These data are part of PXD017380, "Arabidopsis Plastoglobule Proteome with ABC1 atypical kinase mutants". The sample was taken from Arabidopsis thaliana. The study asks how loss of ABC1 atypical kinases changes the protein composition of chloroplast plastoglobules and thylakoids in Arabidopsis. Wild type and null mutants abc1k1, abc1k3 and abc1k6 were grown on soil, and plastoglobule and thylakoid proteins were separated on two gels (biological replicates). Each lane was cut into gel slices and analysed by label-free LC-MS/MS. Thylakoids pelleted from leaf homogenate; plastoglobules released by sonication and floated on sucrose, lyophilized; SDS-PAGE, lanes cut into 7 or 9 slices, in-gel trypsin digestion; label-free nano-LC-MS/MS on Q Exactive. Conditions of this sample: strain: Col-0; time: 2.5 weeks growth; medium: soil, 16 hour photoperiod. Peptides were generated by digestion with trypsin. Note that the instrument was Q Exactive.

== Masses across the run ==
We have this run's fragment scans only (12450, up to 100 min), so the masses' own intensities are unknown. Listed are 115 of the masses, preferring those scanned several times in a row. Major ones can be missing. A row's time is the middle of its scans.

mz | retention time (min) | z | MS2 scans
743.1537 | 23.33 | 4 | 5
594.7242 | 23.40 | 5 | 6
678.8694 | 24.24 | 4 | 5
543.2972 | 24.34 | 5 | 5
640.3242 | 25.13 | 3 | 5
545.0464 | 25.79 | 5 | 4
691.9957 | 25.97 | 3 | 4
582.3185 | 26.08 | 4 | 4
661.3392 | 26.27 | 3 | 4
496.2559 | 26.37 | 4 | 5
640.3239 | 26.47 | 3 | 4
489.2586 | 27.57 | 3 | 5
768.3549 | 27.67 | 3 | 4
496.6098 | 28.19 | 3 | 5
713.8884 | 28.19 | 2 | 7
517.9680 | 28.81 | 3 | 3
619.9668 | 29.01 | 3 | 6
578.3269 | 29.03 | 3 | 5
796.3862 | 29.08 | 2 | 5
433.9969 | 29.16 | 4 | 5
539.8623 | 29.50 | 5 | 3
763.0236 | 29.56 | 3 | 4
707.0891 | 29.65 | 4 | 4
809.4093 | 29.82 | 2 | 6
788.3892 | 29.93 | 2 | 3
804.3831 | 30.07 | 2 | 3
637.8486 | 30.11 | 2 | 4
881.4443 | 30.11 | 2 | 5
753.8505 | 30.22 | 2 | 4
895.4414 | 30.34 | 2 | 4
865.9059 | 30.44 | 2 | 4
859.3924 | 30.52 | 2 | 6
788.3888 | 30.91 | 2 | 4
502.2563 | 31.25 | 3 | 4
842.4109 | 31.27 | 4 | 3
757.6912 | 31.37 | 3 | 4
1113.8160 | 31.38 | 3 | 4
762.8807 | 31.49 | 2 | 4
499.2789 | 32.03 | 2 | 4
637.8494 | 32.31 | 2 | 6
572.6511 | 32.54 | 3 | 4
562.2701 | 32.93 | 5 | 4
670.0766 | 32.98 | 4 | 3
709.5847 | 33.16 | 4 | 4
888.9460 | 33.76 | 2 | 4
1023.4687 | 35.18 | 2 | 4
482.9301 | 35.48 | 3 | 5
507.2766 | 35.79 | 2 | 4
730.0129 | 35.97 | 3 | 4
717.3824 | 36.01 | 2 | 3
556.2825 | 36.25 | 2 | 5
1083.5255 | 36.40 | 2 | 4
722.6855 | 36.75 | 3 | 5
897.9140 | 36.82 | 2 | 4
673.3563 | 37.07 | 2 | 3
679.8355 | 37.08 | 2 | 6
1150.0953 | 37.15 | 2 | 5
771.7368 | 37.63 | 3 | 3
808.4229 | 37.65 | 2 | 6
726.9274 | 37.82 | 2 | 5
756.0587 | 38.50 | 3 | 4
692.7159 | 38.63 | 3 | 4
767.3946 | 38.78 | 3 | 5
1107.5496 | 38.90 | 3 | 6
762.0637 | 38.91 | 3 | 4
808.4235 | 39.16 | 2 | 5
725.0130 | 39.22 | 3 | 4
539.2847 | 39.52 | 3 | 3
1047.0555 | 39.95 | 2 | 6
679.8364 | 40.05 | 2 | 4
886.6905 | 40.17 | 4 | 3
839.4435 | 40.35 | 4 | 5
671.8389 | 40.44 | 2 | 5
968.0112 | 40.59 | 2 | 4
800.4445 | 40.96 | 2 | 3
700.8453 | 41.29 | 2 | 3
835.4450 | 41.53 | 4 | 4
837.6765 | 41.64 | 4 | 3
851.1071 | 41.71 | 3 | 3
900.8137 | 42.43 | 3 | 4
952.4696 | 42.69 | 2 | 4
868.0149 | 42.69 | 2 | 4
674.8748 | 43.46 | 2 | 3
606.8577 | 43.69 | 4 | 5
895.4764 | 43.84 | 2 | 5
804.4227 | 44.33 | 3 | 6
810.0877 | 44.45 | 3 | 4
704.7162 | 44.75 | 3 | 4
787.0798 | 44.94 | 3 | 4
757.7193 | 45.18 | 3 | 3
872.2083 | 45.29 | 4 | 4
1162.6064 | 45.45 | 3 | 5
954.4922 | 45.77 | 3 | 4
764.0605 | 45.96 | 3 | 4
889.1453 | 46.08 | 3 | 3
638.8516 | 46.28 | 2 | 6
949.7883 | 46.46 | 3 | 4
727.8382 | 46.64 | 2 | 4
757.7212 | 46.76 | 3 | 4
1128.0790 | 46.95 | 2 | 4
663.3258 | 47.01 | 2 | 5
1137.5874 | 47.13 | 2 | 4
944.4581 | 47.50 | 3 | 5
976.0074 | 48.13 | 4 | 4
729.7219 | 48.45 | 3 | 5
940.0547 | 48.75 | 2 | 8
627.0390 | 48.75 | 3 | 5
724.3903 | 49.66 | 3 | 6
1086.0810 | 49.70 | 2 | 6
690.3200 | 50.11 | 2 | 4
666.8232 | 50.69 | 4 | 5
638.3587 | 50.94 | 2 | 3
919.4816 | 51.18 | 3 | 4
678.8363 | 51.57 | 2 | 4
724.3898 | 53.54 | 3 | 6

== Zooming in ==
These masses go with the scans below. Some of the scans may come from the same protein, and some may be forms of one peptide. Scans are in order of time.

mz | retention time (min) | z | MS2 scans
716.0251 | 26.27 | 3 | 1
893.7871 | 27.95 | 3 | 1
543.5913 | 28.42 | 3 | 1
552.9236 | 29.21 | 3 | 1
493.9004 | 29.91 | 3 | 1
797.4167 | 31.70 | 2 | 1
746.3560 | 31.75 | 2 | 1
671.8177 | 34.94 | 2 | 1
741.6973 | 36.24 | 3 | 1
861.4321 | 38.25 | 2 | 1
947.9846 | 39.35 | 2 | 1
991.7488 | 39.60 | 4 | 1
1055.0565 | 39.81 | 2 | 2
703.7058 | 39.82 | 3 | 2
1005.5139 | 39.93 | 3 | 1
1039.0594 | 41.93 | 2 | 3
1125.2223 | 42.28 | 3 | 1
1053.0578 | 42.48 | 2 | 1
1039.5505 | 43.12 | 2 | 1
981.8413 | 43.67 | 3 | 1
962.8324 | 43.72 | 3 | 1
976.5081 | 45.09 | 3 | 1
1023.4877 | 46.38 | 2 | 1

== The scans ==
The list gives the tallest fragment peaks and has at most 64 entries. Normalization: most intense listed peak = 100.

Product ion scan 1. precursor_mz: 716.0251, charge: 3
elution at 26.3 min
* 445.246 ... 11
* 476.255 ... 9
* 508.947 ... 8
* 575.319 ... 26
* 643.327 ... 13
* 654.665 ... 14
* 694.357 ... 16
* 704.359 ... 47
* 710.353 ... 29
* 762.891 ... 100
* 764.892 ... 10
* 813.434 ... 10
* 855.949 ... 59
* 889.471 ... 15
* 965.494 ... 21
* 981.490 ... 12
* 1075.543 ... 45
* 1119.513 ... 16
Best hit: ANSYSVHGAALGEK(+57.02)EVEATR
How sure: low, 40%
Fragment annotation:
| m/z | ion |
|---|---|
| 476.255 | y4 |
| 575.319 | y5 |
| 704.359 | y6 |
| 889.471 | y7 |
| 445.246 | y7++ |
| 1075.543 | y9 |
| 694.357 | y13++ |
| 762.891 | y14++ |
| 855.949 | y16++ |
| 710.353 | parent-NH3+++ |

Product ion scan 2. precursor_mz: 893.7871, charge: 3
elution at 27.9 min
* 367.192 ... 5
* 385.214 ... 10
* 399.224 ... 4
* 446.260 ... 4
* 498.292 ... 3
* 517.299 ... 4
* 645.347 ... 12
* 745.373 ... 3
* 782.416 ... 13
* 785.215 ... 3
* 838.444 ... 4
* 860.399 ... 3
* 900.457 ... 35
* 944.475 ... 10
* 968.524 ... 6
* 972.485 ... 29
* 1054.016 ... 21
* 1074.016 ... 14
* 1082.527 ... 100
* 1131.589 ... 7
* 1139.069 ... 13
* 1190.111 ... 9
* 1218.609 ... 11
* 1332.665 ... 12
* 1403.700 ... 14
Best hit: VTTTIGYGSPNK(+57.02)ANSYSVHGAALGEK
How sure: medium, 70%
Fragment annotation:
| m/z | ion |
|---|---|
| 446.260 | y4 |
| 517.299 | y5 |
| 782.416 | y8 |
| 968.524 | y10 |
| 1131.589 | y11 |
| 1218.609 | y12 |
| 1332.665 | y13 |
| 1403.700 | y14 |
| 900.457 | y17++ |
| 972.485 | y19++ |
| 1054.016 | y20++ |
| 1082.527 | y21++ |
| 1139.069 | y22++ |
| 1074.016 | y21-NH3++ |
| 385.214 | b4-H2O |
| 498.292 | b5-H2O |

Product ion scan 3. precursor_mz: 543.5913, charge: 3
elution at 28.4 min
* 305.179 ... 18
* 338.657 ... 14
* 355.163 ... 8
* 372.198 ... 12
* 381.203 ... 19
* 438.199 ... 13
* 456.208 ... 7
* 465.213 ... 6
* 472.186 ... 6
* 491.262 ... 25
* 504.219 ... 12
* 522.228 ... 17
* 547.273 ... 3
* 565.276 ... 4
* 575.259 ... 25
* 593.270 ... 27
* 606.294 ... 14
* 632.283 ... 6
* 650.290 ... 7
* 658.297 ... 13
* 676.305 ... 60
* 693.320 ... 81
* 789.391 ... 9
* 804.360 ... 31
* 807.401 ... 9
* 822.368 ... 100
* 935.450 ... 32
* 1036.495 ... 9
Best hit: HTPEGATLESDWSAK
How sure: high, 99%
Fragment annotation:
| m/z | ion |
|---|---|
| 305.179 | y3 |
| 491.262 | y4 |
| 606.294 | y5 |
| 693.320 | y6 |
| 822.368 | y7 |
| 935.450 | y8 |
| 1036.495 | y9 |
| 465.213 | b4 |
| 522.228 | b5 |
| 593.270 | b6 |
| 807.401 | b8 |
| 804.360 | y7-H2O |
| 504.219 | b5-H2O |
| 575.259 | b6-H2O |
| 676.305 | b7-H2O |
| 338.657 | b7-H2O++ |
| 789.391 | b8-H2O |
| 565.276 | a6 |
| 355.163 | internal-PEGA |
| 456.208 | internal-PEGAT |

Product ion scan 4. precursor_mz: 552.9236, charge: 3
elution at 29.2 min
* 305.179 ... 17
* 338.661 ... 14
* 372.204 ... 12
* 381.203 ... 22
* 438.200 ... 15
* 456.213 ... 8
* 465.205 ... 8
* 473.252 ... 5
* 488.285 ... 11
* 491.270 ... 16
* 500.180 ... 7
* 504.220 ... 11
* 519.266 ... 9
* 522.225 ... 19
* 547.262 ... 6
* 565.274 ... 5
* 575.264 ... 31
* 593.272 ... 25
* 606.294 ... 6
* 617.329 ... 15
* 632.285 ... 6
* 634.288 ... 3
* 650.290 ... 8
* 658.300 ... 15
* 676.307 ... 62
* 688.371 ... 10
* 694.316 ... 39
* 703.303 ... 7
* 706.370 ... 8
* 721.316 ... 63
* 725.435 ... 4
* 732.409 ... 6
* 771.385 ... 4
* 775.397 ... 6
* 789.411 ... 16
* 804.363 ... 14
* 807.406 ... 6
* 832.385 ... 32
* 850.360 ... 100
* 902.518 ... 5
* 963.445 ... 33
Against scan 3, the neutral mass is about 28.00 Da heavier. Shared peaks include scan 3's b4, b5, b6, b8, y3, y4 and y5. Moved by the same mass: scan 3's y6 to 721.316, y7 to 850.360, y8 to 963.445.
Best hit: HTPEGATLES(+27.99)DWSAK
How sure: fairly high, 90%
Fragment annotation:
| m/z | ion |
|---|---|
| 305.179 | y3 |
| 491.270 | y4 |
| 606.294 | y5 |
| 721.316 | y6 |
| 850.360 | y7 |
| 963.445 | y8 |
| 465.205 | b4 |
| 522.225 | b5 |
| 593.272 | b6 |
| 694.316 | b7 |
| 807.406 | b8 |
| 473.252 | y4-H2O |
| 703.303 | y6-H2O |
| 504.220 | b5-H2O |
| 575.264 | b6-H2O |
| 676.307 | b7-H2O |
| 338.661 | b7-H2O++ |
| 565.274 | a6 |
| 456.213 | internal-PEGAT |

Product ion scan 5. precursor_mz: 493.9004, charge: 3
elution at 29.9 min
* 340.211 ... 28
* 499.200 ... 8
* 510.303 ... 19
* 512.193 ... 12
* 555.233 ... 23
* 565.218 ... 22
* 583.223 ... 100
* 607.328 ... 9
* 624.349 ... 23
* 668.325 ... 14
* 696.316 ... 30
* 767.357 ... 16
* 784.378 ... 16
Best hit: EHGMGAIC(+57.02)NGIALH
How sure: fairly high, 90%
Fragment annotation:
| m/z | ion |
|---|---|
| 510.303 | y5 |
| 624.349 | y6 |
| 784.378 | y7 |
| 512.193 | b5 |
| 583.223 | b6 |
| 696.316 | b7 |
| 607.328 | y6-NH3 |
| 767.357 | y7-NH3 |
| 565.218 | b6-H2O |
| 555.233 | a6 |

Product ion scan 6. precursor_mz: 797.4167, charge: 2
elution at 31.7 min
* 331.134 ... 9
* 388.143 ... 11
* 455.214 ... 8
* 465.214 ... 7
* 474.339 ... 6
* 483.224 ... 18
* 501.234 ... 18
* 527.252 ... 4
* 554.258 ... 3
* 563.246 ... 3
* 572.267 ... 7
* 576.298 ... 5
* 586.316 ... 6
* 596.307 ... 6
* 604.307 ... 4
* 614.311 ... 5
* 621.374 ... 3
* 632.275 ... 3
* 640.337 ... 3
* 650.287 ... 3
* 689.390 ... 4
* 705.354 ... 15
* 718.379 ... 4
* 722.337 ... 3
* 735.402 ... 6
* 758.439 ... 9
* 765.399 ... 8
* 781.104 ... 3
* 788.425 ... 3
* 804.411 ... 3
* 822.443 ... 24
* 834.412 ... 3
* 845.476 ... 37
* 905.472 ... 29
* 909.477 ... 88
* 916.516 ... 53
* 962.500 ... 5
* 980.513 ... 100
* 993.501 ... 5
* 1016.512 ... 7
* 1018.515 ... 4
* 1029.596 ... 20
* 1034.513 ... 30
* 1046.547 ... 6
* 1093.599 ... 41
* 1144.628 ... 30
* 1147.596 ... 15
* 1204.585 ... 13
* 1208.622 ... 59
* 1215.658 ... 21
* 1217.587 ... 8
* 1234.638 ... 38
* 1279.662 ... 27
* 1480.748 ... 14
Best hit: LGGSADLASSNM(+15.99)TLLK
How sure: high, 99%
Fragment annotation:
| m/z | ion |
|---|---|
| 474.339 | y4 |
| 621.374 | y5 |
| 735.402 | y6 |
| 822.443 | y7 |
| 909.477 | y8 |
| 980.513 | y9 |
| 1093.599 | y10 |
| 1208.622 | y11 |
| 1279.662 | y12 |
| 640.337 | y12++ |
| 1480.748 | y15 |
| 501.234 | b6 |
| 614.311 | b7 |
| 718.379 | y6-NH3 |
| 845.476 | y8-CH4SO |
| 916.516 | y9-CH4SO |
| 962.500 | y9-H2O |
| 1029.596 | y10-CH4SO |
| 1144.628 | y11-CH4SO |
| 1215.658 | y12-CH4SO |
| 483.224 | b6-H2O |
| 596.307 | b7-H2O |

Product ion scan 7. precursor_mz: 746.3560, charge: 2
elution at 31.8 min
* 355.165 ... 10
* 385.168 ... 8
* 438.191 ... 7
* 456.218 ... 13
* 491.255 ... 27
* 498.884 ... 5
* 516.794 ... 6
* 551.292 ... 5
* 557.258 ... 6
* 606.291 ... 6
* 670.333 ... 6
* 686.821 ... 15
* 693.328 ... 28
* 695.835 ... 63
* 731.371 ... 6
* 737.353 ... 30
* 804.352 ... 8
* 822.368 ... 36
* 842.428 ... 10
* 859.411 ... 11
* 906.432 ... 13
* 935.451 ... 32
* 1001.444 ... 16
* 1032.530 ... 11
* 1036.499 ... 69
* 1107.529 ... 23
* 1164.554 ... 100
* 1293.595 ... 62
Against scan 3, this peptide measures about 137.05 Da lighter. Shared peaks include scan 3's y4, y5, y6, y7, y8 and y9. Shifted by that mass: scan 3's b5 to 385.168 (b4 here), b8 to 670.333 (b7 here).
Best hit: TPEGATLESDWSAK
How sure: high, 99%
Fragment annotation:
| m/z | ion |
|---|---|
| 491.255 | y4 |
| 606.291 | y5 |
| 693.328 | y6 |
| 822.368 | y7 |
| 935.451 | y8 |
| 1036.499 | y9 |
| 1107.529 | y10 |
| 1164.554 | y11 |
| 1293.595 | y12 |
| 695.835 | y13++ |
| 385.168 | b4 |
| 557.258 | b6 |
| 670.333 | b7 |
| 1001.444 | b10 |
| 804.352 | y7-H2O |
| 686.821 | y13-H2O++ |
| 438.191 | b5-H2O |
| 737.353 | parent-H2O++ |
| 355.165 | internal-PEGA |

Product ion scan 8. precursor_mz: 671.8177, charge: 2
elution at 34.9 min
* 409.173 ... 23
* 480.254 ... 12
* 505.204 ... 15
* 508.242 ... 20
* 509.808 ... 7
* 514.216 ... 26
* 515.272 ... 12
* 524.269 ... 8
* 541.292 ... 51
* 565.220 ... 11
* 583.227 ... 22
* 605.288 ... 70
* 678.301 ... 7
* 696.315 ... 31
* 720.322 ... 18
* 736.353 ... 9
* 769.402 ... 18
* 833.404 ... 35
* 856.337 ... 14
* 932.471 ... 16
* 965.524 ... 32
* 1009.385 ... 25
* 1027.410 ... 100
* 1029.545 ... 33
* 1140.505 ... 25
Best hit: EHGMGAIC(+57.02)NGIAL
How sure: fairly high, 85%
Fragment annotation:
| m/z | ion |
|---|---|
| 583.227 | b6 |
| 696.315 | b7 |
| 856.337 | b8 |
| 1027.410 | b10 |
| 514.216 | b10++ |
| 1140.505 | b11 |
| 565.220 | b6-H2O |
| 678.301 | b7-H2O |
| 1009.385 | b10-H2O |
| 505.204 | b10-H2O++ |

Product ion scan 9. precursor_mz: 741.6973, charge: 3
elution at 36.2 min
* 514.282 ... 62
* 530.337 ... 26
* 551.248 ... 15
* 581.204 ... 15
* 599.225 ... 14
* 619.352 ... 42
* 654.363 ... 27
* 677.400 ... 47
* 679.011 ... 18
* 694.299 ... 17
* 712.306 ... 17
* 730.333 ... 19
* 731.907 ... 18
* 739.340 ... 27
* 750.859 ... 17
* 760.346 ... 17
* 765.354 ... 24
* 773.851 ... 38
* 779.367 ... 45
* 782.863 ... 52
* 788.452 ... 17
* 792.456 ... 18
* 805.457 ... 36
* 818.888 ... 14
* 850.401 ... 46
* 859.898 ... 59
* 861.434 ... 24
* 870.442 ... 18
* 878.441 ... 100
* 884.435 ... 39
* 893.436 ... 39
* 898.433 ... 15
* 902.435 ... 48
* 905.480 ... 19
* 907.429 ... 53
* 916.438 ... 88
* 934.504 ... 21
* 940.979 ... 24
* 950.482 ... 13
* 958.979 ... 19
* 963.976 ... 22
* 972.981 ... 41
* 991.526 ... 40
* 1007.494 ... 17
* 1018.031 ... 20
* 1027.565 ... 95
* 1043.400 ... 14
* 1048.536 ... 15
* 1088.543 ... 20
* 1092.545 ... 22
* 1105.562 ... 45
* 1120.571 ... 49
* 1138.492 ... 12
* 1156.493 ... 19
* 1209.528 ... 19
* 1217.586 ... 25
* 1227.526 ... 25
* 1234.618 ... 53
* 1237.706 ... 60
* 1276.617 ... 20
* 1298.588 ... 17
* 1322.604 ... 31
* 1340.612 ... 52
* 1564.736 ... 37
Best hit: EHGM(+15.99)GAIC(+57.02)NGIALHSPGLIPY
How sure: fairly high, 90%
Competing matches: EH(+15.99)GMGAIC(+57.02)NGIALHSPGLIPY [very low, 10%]
Fragment annotation (best match):
| m/z | ion |
|---|---|
| 1237.706 | y12 |
| 619.352 | y12++ |
| 950.482 | y18++ |
| 599.225 | b6 |
| 712.306 | b7 |
| 1043.400 | b10 |
| 1156.493 | b11 |
| 1227.526 | b12 |
| 1340.612 | b13 |
| 739.340 | b14++ |
| 782.863 | b15++ |
| 859.898 | b17++ |
| 916.438 | b18++ |
| 972.981 | b19++ |
| 694.299 | b7-H2O |
| 1138.492 | b11-H2O |
| 1209.528 | b12-H2O |
| 1276.617 | b13-CH4SO |
| 1322.604 | b13-H2O |
| 730.333 | b14-H2O++ |
| 773.851 | b15-H2O++ |
| 907.429 | b18-H2O++ |
| 963.976 | b19-H2O++ |

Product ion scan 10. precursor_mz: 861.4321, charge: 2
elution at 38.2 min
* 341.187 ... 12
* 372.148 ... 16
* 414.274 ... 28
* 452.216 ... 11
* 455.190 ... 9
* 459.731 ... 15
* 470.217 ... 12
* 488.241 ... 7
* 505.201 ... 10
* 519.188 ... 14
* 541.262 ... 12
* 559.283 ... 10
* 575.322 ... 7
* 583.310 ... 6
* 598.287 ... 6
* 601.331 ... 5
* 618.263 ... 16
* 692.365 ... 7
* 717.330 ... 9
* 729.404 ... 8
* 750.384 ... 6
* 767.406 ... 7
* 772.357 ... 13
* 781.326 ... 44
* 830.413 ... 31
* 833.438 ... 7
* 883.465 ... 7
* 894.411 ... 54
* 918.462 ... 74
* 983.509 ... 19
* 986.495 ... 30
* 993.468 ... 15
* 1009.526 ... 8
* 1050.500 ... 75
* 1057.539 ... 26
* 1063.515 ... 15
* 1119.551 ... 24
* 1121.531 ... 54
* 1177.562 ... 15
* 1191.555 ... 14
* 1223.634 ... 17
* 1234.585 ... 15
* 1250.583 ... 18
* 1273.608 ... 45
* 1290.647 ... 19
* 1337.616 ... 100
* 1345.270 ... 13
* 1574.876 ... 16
Best hit: ISALSEAGVIYVM(+15.99)THD
How sure: fairly high, 95%
Fragment annotation:
| m/z | ion |
|---|---|
| 372.148 | y3 |
| 519.188 | y4 |
| 618.263 | y5 |
| 781.326 | y6 |
| 894.411 | y7 |
| 993.468 | y8 |
| 1050.500 | y9 |
| 1121.531 | y10 |
| 1250.583 | y11 |
| 1337.616 | y12 |
| 601.331 | b6 |
| 455.190 | y4-CH4SO |
| 717.330 | y6-CH4SO |
| 830.413 | y7-CH4SO |
| 488.241 | y8-H2O++ |
| 1057.539 | y10-CH4SO |
| 1273.608 | y12-CH4SO |
| 583.310 | b6-H2O |

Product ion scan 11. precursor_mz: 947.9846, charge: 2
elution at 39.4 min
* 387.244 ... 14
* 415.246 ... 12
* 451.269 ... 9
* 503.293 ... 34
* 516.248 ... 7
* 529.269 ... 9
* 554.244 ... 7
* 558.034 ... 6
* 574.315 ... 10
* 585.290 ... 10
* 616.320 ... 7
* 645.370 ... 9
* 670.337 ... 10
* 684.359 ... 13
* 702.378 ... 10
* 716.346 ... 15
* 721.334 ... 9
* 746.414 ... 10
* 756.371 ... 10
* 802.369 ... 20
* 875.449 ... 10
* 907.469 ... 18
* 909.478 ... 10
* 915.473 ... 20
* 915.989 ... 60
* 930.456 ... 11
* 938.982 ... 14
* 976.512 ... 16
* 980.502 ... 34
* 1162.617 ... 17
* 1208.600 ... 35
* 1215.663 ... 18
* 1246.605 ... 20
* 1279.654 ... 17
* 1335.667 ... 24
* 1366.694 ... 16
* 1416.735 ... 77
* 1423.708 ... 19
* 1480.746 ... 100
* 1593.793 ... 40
Against scan 6, the neutral mass is about 301.14 Da heavier. Recurring here: that scan's y8, y9, y11, y12 and y15. Shifted by that mass: scan 6's b6 to 802.369 (b9 here).
Best hit: PGFLGGSADLASSNM(+15.99)TLLK
How sure: high, 99%
Fragment annotation:
| m/z | ion |
|---|---|
| 909.478 | y8 |
| 980.502 | y9 |
| 1208.600 | y11 |
| 1279.654 | y12 |
| 1366.694 | y13 |
| 1423.708 | y14 |
| 1480.746 | y15 |
| 1593.793 | y16 |
| 529.269 | b6 |
| 616.320 | b7 |
| 802.369 | b9 |
| 915.473 | b10 |
| 1215.663 | y12-CH4SO |
| 1416.735 | y15-CH4SO |
| 938.982 | parent-H2O++ |

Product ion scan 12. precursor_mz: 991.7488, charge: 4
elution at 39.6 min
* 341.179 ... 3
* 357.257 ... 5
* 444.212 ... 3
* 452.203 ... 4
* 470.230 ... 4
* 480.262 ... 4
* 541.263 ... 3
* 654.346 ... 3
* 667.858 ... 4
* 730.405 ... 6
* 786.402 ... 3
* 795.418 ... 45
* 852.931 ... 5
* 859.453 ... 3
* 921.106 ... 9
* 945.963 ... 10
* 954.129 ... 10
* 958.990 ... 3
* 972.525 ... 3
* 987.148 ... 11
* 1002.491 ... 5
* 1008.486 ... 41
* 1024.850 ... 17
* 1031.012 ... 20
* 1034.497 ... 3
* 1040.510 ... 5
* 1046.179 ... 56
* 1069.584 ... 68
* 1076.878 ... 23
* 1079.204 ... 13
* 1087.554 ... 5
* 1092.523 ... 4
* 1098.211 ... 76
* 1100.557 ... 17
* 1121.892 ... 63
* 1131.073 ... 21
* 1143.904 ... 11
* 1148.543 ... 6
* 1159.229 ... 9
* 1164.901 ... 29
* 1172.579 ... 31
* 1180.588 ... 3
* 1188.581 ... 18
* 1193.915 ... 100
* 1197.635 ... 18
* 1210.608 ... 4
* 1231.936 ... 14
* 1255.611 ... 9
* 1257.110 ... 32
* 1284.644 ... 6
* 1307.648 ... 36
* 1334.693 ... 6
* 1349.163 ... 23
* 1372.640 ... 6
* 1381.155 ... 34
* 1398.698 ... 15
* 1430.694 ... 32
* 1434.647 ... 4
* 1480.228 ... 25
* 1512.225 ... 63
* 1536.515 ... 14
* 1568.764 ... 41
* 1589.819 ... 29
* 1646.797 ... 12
Best hit: ISALSEAGVIYVM(+15.99)THDSIGLGEDGPTHQPIEHIASFR
How sure: high, 99%
Fragment annotation:
| m/z | ion |
|---|---|
| 480.262 | y4 |
| 730.405 | y6 |
| 859.453 | y7 |
| 972.525 | y8 |
| 1069.584 | y9 |
| 1197.635 | y10 |
| 1334.693 | y11 |
| 667.858 | y11++ |
| 1589.819 | y14 |
| 795.418 | y14++ |
| 852.931 | y15++ |
| 945.963 | y17++ |
| 1002.491 | y18++ |
| 1031.012 | y19++ |
| 1087.554 | y20++ |
| 1131.073 | y21++ |
| 1188.581 | y22++ |
| 1257.110 | y23++ |
| 1307.648 | y24++ |
| 1381.155 | y25++ |
| 921.106 | y25+++ |
| 1430.694 | y26++ |
| 954.129 | y26+++ |
| 1512.225 | y27++ |
| 1008.486 | y27+++ |
| 1568.764 | y28++ |
| 1046.179 | y28+++ |
| 1079.204 | y29+++ |
| 1646.797 | y30++ |
| 1098.211 | y30+++ |
| 1121.892 | y31+++ |
| 1164.901 | y32+++ |
| 1193.915 | y33+++ |
| 786.402 | y14-H2O++ |
| 1349.163 | y25-CH4SO++ |
| 1372.640 | y25-NH3++ |
| 1398.698 | y26-CH4SO++ |
| 1480.228 | y27-CH4SO++ |
| 654.346 | b7-H2O |

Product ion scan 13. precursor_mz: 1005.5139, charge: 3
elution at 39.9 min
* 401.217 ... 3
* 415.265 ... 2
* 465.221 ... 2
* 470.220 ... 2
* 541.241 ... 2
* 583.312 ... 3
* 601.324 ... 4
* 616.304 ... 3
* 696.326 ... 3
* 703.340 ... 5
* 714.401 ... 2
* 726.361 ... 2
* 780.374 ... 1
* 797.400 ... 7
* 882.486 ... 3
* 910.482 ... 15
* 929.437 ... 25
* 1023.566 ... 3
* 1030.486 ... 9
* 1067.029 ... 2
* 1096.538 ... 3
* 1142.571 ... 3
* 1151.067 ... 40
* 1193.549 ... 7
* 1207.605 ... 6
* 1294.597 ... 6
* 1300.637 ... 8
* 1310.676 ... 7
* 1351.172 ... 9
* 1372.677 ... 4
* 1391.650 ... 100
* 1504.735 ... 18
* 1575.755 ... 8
Best hit: SIITGELPAGWEK(+57.02)ALPTYTPESPGDATR
How sure: medium, 70%
Competing matches: SIITGELPAGWE(+57.02)KALPTYTPESPGDATR [very low, 5%]
Fragment annotation (best match):
| m/z | ion |
|---|---|
| 616.304 | y6 |
| 703.340 | y7 |
| 929.437 | y9 |
| 465.221 | y9++ |
| 1030.486 | y10 |
| 1193.549 | y11 |
| 1294.597 | y12 |
| 1391.650 | y13 |
| 696.326 | y13++ |
| 1504.735 | y14 |
| 1575.755 | y15 |
| 1067.029 | y19++ |
| 1151.067 | y21++ |
| 1207.605 | y22++ |
| 1300.637 | y24++ |
| 1351.172 | y25++ |
| 601.324 | b6 |
| 714.401 | b7 |
| 882.486 | b9 |
| 583.312 | b6-H2O |
| 541.241 | internal-PAGWE |
| 726.361 | internal-PAGWEK(+57.02) |

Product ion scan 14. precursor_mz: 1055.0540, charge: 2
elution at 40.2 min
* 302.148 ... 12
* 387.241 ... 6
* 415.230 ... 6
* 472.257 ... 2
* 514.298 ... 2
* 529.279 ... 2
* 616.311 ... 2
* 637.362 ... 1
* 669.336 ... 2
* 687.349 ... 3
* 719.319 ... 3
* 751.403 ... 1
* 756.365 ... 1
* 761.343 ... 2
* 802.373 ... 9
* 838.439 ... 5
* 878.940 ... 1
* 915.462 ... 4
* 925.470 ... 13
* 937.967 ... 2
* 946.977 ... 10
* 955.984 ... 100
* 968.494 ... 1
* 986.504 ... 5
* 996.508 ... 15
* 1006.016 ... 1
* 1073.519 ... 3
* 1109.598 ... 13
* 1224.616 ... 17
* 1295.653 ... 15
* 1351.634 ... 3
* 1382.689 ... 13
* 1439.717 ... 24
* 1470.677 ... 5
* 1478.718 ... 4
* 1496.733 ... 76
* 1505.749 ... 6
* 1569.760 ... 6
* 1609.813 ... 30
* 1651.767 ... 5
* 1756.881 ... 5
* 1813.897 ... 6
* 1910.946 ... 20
Best hit: VVPGFLGGSADLASSNM(+31.99)TLLK
How sure: fairly high, 85%
Fragment annotation:
| m/z | ion |
|---|---|
| 637.362 | y5 |
| 751.403 | y6 |
| 838.439 | y7 |
| 925.470 | y8 |
| 996.508 | y9 |
| 1109.598 | y10 |
| 1224.616 | y11 |
| 1295.653 | y12 |
| 1382.689 | y13 |
| 1439.717 | y14 |
| 1496.733 | y15 |
| 1609.813 | y16 |
| 1756.881 | y17 |
| 878.940 | y17++ |
| 1813.897 | y18 |
| 1910.946 | y19 |
| 955.984 | y19++ |
| 1478.718 | y15-H2O |
| 946.977 | y19-H2O++ |
| 472.257 | internal-PGFLG |
| 529.279 | internal-PGFLGG |

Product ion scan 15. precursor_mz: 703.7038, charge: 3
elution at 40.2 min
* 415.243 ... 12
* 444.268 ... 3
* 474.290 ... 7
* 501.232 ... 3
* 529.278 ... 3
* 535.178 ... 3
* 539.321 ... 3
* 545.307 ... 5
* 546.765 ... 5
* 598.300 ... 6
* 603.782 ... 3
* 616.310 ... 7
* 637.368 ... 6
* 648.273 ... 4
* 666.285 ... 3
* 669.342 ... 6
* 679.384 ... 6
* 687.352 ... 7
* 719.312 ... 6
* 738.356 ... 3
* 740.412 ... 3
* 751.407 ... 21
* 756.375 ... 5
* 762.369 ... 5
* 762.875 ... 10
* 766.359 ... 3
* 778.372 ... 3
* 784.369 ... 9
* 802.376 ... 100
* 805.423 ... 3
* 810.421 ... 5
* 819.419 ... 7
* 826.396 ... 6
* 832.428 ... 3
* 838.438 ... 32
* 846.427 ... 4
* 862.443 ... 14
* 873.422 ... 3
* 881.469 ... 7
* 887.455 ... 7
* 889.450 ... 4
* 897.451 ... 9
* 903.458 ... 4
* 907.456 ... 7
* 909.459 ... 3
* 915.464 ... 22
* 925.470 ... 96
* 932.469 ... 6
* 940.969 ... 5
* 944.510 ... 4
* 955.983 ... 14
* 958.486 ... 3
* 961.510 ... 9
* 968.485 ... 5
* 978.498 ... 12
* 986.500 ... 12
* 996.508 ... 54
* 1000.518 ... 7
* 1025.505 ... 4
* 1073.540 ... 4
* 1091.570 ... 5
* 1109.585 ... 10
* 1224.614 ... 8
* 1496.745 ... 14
Same neutral mass as scan 14, in a different charge state and at about the same time. Recurring here: scan 14's y6, y7, y8, y9, y10, y11, y15 and y19++.
Best hit: VVPGFLGGSADLASSNM(+31.99)TLLK
How sure: fairly high, 85%
Fragment annotation:
| m/z | ion |
|---|---|
| 637.368 | y5 |
| 751.407 | y6 |
| 838.438 | y7 |
| 925.470 | y8 |
| 996.508 | y9 |
| 1109.585 | y10 |
| 1224.614 | y11 |
| 1496.745 | y15 |
| 805.423 | y16++ |
| 907.456 | y18++ |
| 955.983 | y19++ |
| 1000.518 | b11 |
| 978.498 | y9-H2O |
| 1091.570 | y10-H2O |
| 529.278 | internal-PGFLGG |

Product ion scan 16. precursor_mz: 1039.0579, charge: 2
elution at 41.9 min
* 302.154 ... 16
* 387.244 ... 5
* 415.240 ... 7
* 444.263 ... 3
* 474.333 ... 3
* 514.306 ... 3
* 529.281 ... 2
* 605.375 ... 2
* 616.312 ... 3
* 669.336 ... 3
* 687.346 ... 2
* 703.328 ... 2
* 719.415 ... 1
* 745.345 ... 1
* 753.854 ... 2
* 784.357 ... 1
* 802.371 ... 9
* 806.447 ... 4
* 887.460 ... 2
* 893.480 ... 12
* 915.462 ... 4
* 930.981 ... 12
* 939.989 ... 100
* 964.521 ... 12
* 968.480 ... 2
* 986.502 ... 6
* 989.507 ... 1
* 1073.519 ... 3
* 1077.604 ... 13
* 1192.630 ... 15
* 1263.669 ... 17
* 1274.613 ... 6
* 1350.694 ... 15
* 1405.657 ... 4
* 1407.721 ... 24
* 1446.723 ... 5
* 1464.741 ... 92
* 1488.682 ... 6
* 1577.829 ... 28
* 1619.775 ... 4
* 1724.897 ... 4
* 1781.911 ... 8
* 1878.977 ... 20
Against scan 15, the neutral mass is about 31.99 Da lighter. Moved by the same mass: that scan's y5 to 605.375, y6 to 719.415, y7 to 806.447, y8 to 893.480, y9 to 964.521.
Best hit: VVPGFLGGSADLASSNMTLLK
How sure: high, 99%
Fragment annotation:
| m/z | ion |
|---|---|
| 474.333 | y4 |
| 605.375 | y5 |
| 719.415 | y6 |
| 806.447 | y7 |
| 893.480 | y8 |
| 964.521 | y9 |
| 1077.604 | y10 |
| 1192.630 | y11 |
| 1263.669 | y12 |
| 1350.694 | y13 |
| 1407.721 | y14 |
| 1464.741 | y15 |
| 1577.829 | y16 |
| 1724.897 | y17 |
| 1781.911 | y18 |
| 1878.977 | y19 |
| 939.989 | y19++ |
| 1446.723 | y15-H2O |
| 930.981 | y19-H2O++ |
| 302.154 | internal-PGF |
| 529.281 | internal-PGFLGG |

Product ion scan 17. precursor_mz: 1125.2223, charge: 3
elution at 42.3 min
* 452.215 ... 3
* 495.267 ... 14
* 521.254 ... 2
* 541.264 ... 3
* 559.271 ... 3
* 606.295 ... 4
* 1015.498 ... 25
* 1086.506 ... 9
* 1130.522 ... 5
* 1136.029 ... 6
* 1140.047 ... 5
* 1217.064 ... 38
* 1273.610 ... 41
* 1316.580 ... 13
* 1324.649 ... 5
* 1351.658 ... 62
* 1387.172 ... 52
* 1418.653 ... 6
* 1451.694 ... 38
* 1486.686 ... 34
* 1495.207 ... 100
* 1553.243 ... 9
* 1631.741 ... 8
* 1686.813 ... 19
Against scan 12, the neutral mass is about 590.32 Da lighter. Shifted by that mass, divided by the ion's charge: scan 12's y27++ to 1217.064 (y22++ here), y28++ to 1273.610 (y23++ here), y30++ to 1351.658 (y25++ here).
Best hit: ISALSEAGVIYVMTHDSIGLGEDGPTHQPIEH
How sure: fairly high, 90%
Fragment annotation:
| m/z | ion |
|---|---|
| 1015.498 | y9 |
| 1130.522 | y10 |
| 1316.580 | y12 |
| 1486.686 | y14 |
| 1686.813 | y16 |
| 1217.064 | y22++ |
| 1273.610 | y23++ |
| 1351.658 | y25++ |
| 1387.172 | y26++ |
| 1451.694 | y27++ |
| 1495.207 | y28++ |
| 606.295 | y5-NH3 |

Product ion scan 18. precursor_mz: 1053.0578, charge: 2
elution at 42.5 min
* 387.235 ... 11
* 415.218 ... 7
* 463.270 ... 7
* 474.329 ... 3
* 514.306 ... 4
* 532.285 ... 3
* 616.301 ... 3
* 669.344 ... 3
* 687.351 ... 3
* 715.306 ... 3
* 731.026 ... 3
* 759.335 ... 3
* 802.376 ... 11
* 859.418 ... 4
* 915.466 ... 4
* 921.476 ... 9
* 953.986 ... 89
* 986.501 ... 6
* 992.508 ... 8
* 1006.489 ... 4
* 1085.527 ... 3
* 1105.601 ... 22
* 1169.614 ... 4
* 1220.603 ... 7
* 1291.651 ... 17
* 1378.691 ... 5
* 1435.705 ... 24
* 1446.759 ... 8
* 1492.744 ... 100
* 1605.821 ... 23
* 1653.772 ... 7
Best hit: VVPGFLGGSADLAS(+27.99)SNMTLLK
How sure: low, 45%
Competing matches: VVPGFLGGSADLASS(+27.99)NMTLLK [low, 45%]
Fragment annotation (best match):
| m/z | ion |
|---|---|
| 474.329 | y4 |
| 921.476 | y8 |
| 992.508 | y9 |
| 1105.601 | y10 |
| 1220.603 | y11 |
| 1291.651 | y12 |
| 1378.691 | y13 |
| 1435.705 | y14 |
| 1492.744 | y15 |
| 1605.821 | y16 |
| 953.986 | y19++ |

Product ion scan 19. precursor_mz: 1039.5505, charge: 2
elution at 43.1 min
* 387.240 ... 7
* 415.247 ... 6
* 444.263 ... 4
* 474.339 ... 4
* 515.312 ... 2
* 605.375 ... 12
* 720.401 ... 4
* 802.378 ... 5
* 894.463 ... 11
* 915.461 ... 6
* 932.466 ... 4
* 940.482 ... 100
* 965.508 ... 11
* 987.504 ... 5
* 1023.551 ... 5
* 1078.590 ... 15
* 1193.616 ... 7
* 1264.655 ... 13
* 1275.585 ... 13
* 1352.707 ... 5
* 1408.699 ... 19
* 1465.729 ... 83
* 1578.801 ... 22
Against scan 16, this peptide measures about 0.99 Da heavier. Shared peaks include that scan's y5. Moved by the same mass: that scan's y6 to 720.401, y8 to 894.463, y9 to 965.508, y10 to 1078.590, y11 to 1193.616.
Best hit: VVPGFLGGSADLASSN(+0.98)MTLLK
How sure: high, 98%
Fragment annotation:
| m/z | ion |
|---|---|
| 605.375 | y5 |
| 720.401 | y6 |
| 894.463 | y8 |
| 965.508 | y9 |
| 1078.590 | y10 |
| 1193.616 | y11 |
| 1264.655 | y12 |
| 1408.699 | y14 |
| 1465.729 | y15 |
| 1578.801 | y16 |
| 940.482 | y19++ |

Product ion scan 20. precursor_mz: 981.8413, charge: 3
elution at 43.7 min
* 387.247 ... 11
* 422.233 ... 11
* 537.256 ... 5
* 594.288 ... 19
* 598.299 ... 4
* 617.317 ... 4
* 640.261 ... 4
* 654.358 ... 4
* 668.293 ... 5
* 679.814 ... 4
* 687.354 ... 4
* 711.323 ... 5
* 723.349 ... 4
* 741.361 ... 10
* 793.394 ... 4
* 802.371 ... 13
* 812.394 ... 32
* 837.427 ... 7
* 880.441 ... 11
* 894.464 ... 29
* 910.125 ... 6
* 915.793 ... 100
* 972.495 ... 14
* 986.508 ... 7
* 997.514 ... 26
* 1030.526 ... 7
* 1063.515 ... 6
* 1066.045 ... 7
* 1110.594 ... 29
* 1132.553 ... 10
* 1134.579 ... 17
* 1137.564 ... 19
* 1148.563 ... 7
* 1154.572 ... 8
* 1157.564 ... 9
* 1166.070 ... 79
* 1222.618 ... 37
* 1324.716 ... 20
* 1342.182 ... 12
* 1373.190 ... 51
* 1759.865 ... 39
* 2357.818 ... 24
Relative to scan 15, the neutral mass is about 834.41 Da heavier. Shifted by that mass, divided by the ion's charge: that scan's y8 to 1759.865 (y15 here), y16++ to 1222.618 (y23++ here), y19++ to 1373.190 (y26++ here).
Best hit: VVPGFLGGSADLASSNM(+15.99)TLLK(+57.02)AFGDFQK
How sure: fairly high, 90%
Fragment annotation:
| m/z | ion |
|---|---|
| 422.233 | y3 |
| 537.256 | y4 |
| 594.288 | y5 |
| 741.361 | y6 |
| 812.394 | y7 |
| 997.514 | y8 |
| 1110.594 | y9 |
| 1324.716 | y11 |
| 793.394 | y13++ |
| 1759.865 | y15 |
| 880.441 | y15++ |
| 972.495 | y17++ |
| 1137.564 | y21++ |
| 1166.070 | y22++ |
| 1222.618 | y23++ |
| 1373.190 | y26++ |
| 915.793 | y26+++ |
| 723.349 | y6-H2O |
| 654.358 | y11-NH3++ |
| 1157.564 | y22-NH3++ |

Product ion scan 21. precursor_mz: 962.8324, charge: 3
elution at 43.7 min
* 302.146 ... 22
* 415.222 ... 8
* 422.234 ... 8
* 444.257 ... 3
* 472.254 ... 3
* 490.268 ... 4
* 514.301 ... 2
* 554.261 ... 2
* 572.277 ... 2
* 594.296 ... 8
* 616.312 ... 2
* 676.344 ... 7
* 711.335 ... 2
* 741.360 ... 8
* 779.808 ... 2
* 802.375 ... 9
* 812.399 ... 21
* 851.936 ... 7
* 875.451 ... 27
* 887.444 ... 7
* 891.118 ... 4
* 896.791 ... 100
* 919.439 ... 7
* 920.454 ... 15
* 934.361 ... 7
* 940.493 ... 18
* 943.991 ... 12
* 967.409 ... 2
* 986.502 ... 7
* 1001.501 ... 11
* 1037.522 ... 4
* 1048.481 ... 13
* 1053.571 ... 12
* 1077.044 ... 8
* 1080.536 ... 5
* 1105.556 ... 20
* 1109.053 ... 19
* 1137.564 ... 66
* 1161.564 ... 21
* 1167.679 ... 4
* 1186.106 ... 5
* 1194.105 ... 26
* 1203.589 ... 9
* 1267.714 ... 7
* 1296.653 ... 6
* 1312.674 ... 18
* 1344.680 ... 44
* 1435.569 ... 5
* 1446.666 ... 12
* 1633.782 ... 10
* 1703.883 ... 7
Relative to scan 20, this peptide measures about 57.03 Da lighter. Recurring here: scan 20's y5, y6 and y7. Moved by the same mass, divided by the ion's charge: scan 20's y8 to 940.493, y9 to 1053.571, y11 to 1267.714, y15++ to 851.936, y17++ to 943.991.
Best hit: VVPGFLGGSADLASSNM(+15.99)TLLKAFGDFQK
How sure: high, 99%
Fragment annotation:
| m/z | ion |
|---|---|
| 594.296 | y5 |
| 741.360 | y6 |
| 812.399 | y7 |
| 940.493 | y8 |
| 1053.571 | y9 |
| 1267.714 | y11 |
| 851.936 | y15++ |
| 887.444 | y16++ |
| 943.991 | y17++ |
| 1001.501 | y18++ |
| 1080.536 | y20++ |
| 1109.053 | y21++ |
| 1137.564 | y22++ |
| 1194.105 | y23++ |
| 1344.680 | y26++ |
| 896.791 | y26+++ |
| 1312.674 | y26-CH4SO++ |

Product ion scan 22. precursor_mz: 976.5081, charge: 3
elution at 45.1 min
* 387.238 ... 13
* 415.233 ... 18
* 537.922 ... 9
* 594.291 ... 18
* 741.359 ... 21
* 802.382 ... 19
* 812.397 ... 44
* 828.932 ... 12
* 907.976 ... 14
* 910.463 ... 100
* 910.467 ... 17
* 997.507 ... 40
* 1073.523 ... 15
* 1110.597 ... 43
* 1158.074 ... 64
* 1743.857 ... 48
Best hit: VVPGFLGGSADLASSNMTLLK(+57.02)AFGDFQK
How sure: low, 40%
Fragment annotation:
| m/z | ion |
|---|---|
| 594.291 | y5 |
| 741.359 | y6 |
| 812.397 | y7 |
| 997.507 | y8 |
| 1110.597 | y9 |
| 828.932 | y14++ |
| 1158.074 | y22++ |
| 910.463 | y26+++ |
| 415.233 | internal-PGFL |

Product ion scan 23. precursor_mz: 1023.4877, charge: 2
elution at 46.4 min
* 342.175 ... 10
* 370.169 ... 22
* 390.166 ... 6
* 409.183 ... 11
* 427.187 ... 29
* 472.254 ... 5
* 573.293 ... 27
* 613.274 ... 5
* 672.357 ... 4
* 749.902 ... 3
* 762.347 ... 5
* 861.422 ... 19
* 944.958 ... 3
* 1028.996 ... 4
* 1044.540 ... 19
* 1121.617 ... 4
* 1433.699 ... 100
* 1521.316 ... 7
Best hit: (+27.99)-NNLGWPYEPFQVPDDVK
How sure: low, 40%
Fragment annotation:
| m/z | ion |
|---|---|
| 573.293 | y5 |
| 672.357 | y6 |
| 1044.540 | y9 |
| 1433.699 | y12 |
| 370.169 | b3 |
| 427.187 | b4 |
| 613.274 | b5 |
| 409.183 | b4-H2O |
| 342.175 | a3 |
| 390.166 | internal-PYE |
| 472.254 | internal-PFQV |
| 762.347 | internal-PYEPFQ |

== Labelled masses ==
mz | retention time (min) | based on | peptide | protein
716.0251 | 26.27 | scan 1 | ANSYSVHGAALGEK(+57.02)EVEATR (only a guess) | TKL-1 (or a close relative), if the peptide is right
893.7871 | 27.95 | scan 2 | VTTTIGYGSPNK(+57.02)ANSYSVHGAALGEK (uncertain) | TKL-1 (or a close relative), if the peptide is right
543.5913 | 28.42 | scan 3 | HTPEGATLESDWSAK | TKL-1
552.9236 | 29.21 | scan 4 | HTPEGATLES(+27.99)DWSAK | TKL-1
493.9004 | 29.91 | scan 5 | EHGMGAIC(+57.02)NGIALH | TKL-1 (or a close relative)
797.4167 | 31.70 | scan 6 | LGGSADLASSNM(+15.99)TLLK | TKL-1
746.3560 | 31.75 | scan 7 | TPEGATLESDWSAK | TKL-1
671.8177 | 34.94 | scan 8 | EHGMGAIC(+57.02)NGIAL | TKL-1 (or a close relative)
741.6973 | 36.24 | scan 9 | EHGM(+15.99)GAIC(+57.02)NGIALHSPGLIPY (site uncertain) | TKL-1
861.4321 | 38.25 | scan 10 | ISALSEAGVIYVM(+15.99)THD | TKL-1 (or a close relative)
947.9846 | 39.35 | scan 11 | PGFLGGSADLASSNM(+15.99)TLLK | TKL-1
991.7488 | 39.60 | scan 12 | ISALSEAGVIYVM(+15.99)THDSIGLGEDGPTHQPIEHIASFR | TKL-1
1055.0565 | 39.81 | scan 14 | VVPGFLGGSADLASSNM(+31.99)TLLK | TKL-1
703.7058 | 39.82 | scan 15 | VVPGFLGGSADLASSNM(+31.99)TLLK | TKL-1
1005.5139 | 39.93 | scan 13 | SIITGELPAGWEK(+57.02)ALPTYTPESPGDATR (uncertain) | TKL-1, if the peptide is right
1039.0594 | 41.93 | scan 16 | VVPGFLGGSADLASSNMTLLK | TKL-1
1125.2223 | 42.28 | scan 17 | ISALSEAGVIYVMTHDSIGLGEDGPTHQPIEH | TKL-1 (or a close relative)
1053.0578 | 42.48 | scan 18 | VVPGFLGGSADLAS(+27.99)SNMTLLK (site uncertain) | TKL-1
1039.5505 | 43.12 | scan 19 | VVPGFLGGSADLASSN(+0.98)MTLLK | TKL-1
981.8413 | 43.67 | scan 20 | VVPGFLGGSADLASSNM(+15.99)TLLK(+57.02)AFGDFQK | TKL-1
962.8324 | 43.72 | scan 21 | VVPGFLGGSADLASSNM(+15.99)TLLKAFGDFQK | TKL-1
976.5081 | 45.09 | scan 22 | VVPGFLGGSADLASSNMTLLK(+57.02)AFGDFQK (only a guess) | TKL-1, if the peptide is right
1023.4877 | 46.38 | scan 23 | (+27.99)-NNLGWPYEPFQVPDDVK (only a guess) | TKL-1, if the peptide is right

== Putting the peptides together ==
- Scans 3, 4, 5, 6, 7, 8, 9, 10, 11, 12, 14, 15, 16, 17, 18, 19, 20 and 21: 12 peptides of Transketolase-1, chloroplastic (TKL-1, Q8RWV0). These scans cover residues 376-390, 447-474, 488-508 and 525-561 of its 741 residues. 4 of the peptides could also come from a close relative. Scans 1, 2, 13, 22 and 23 may belong here too.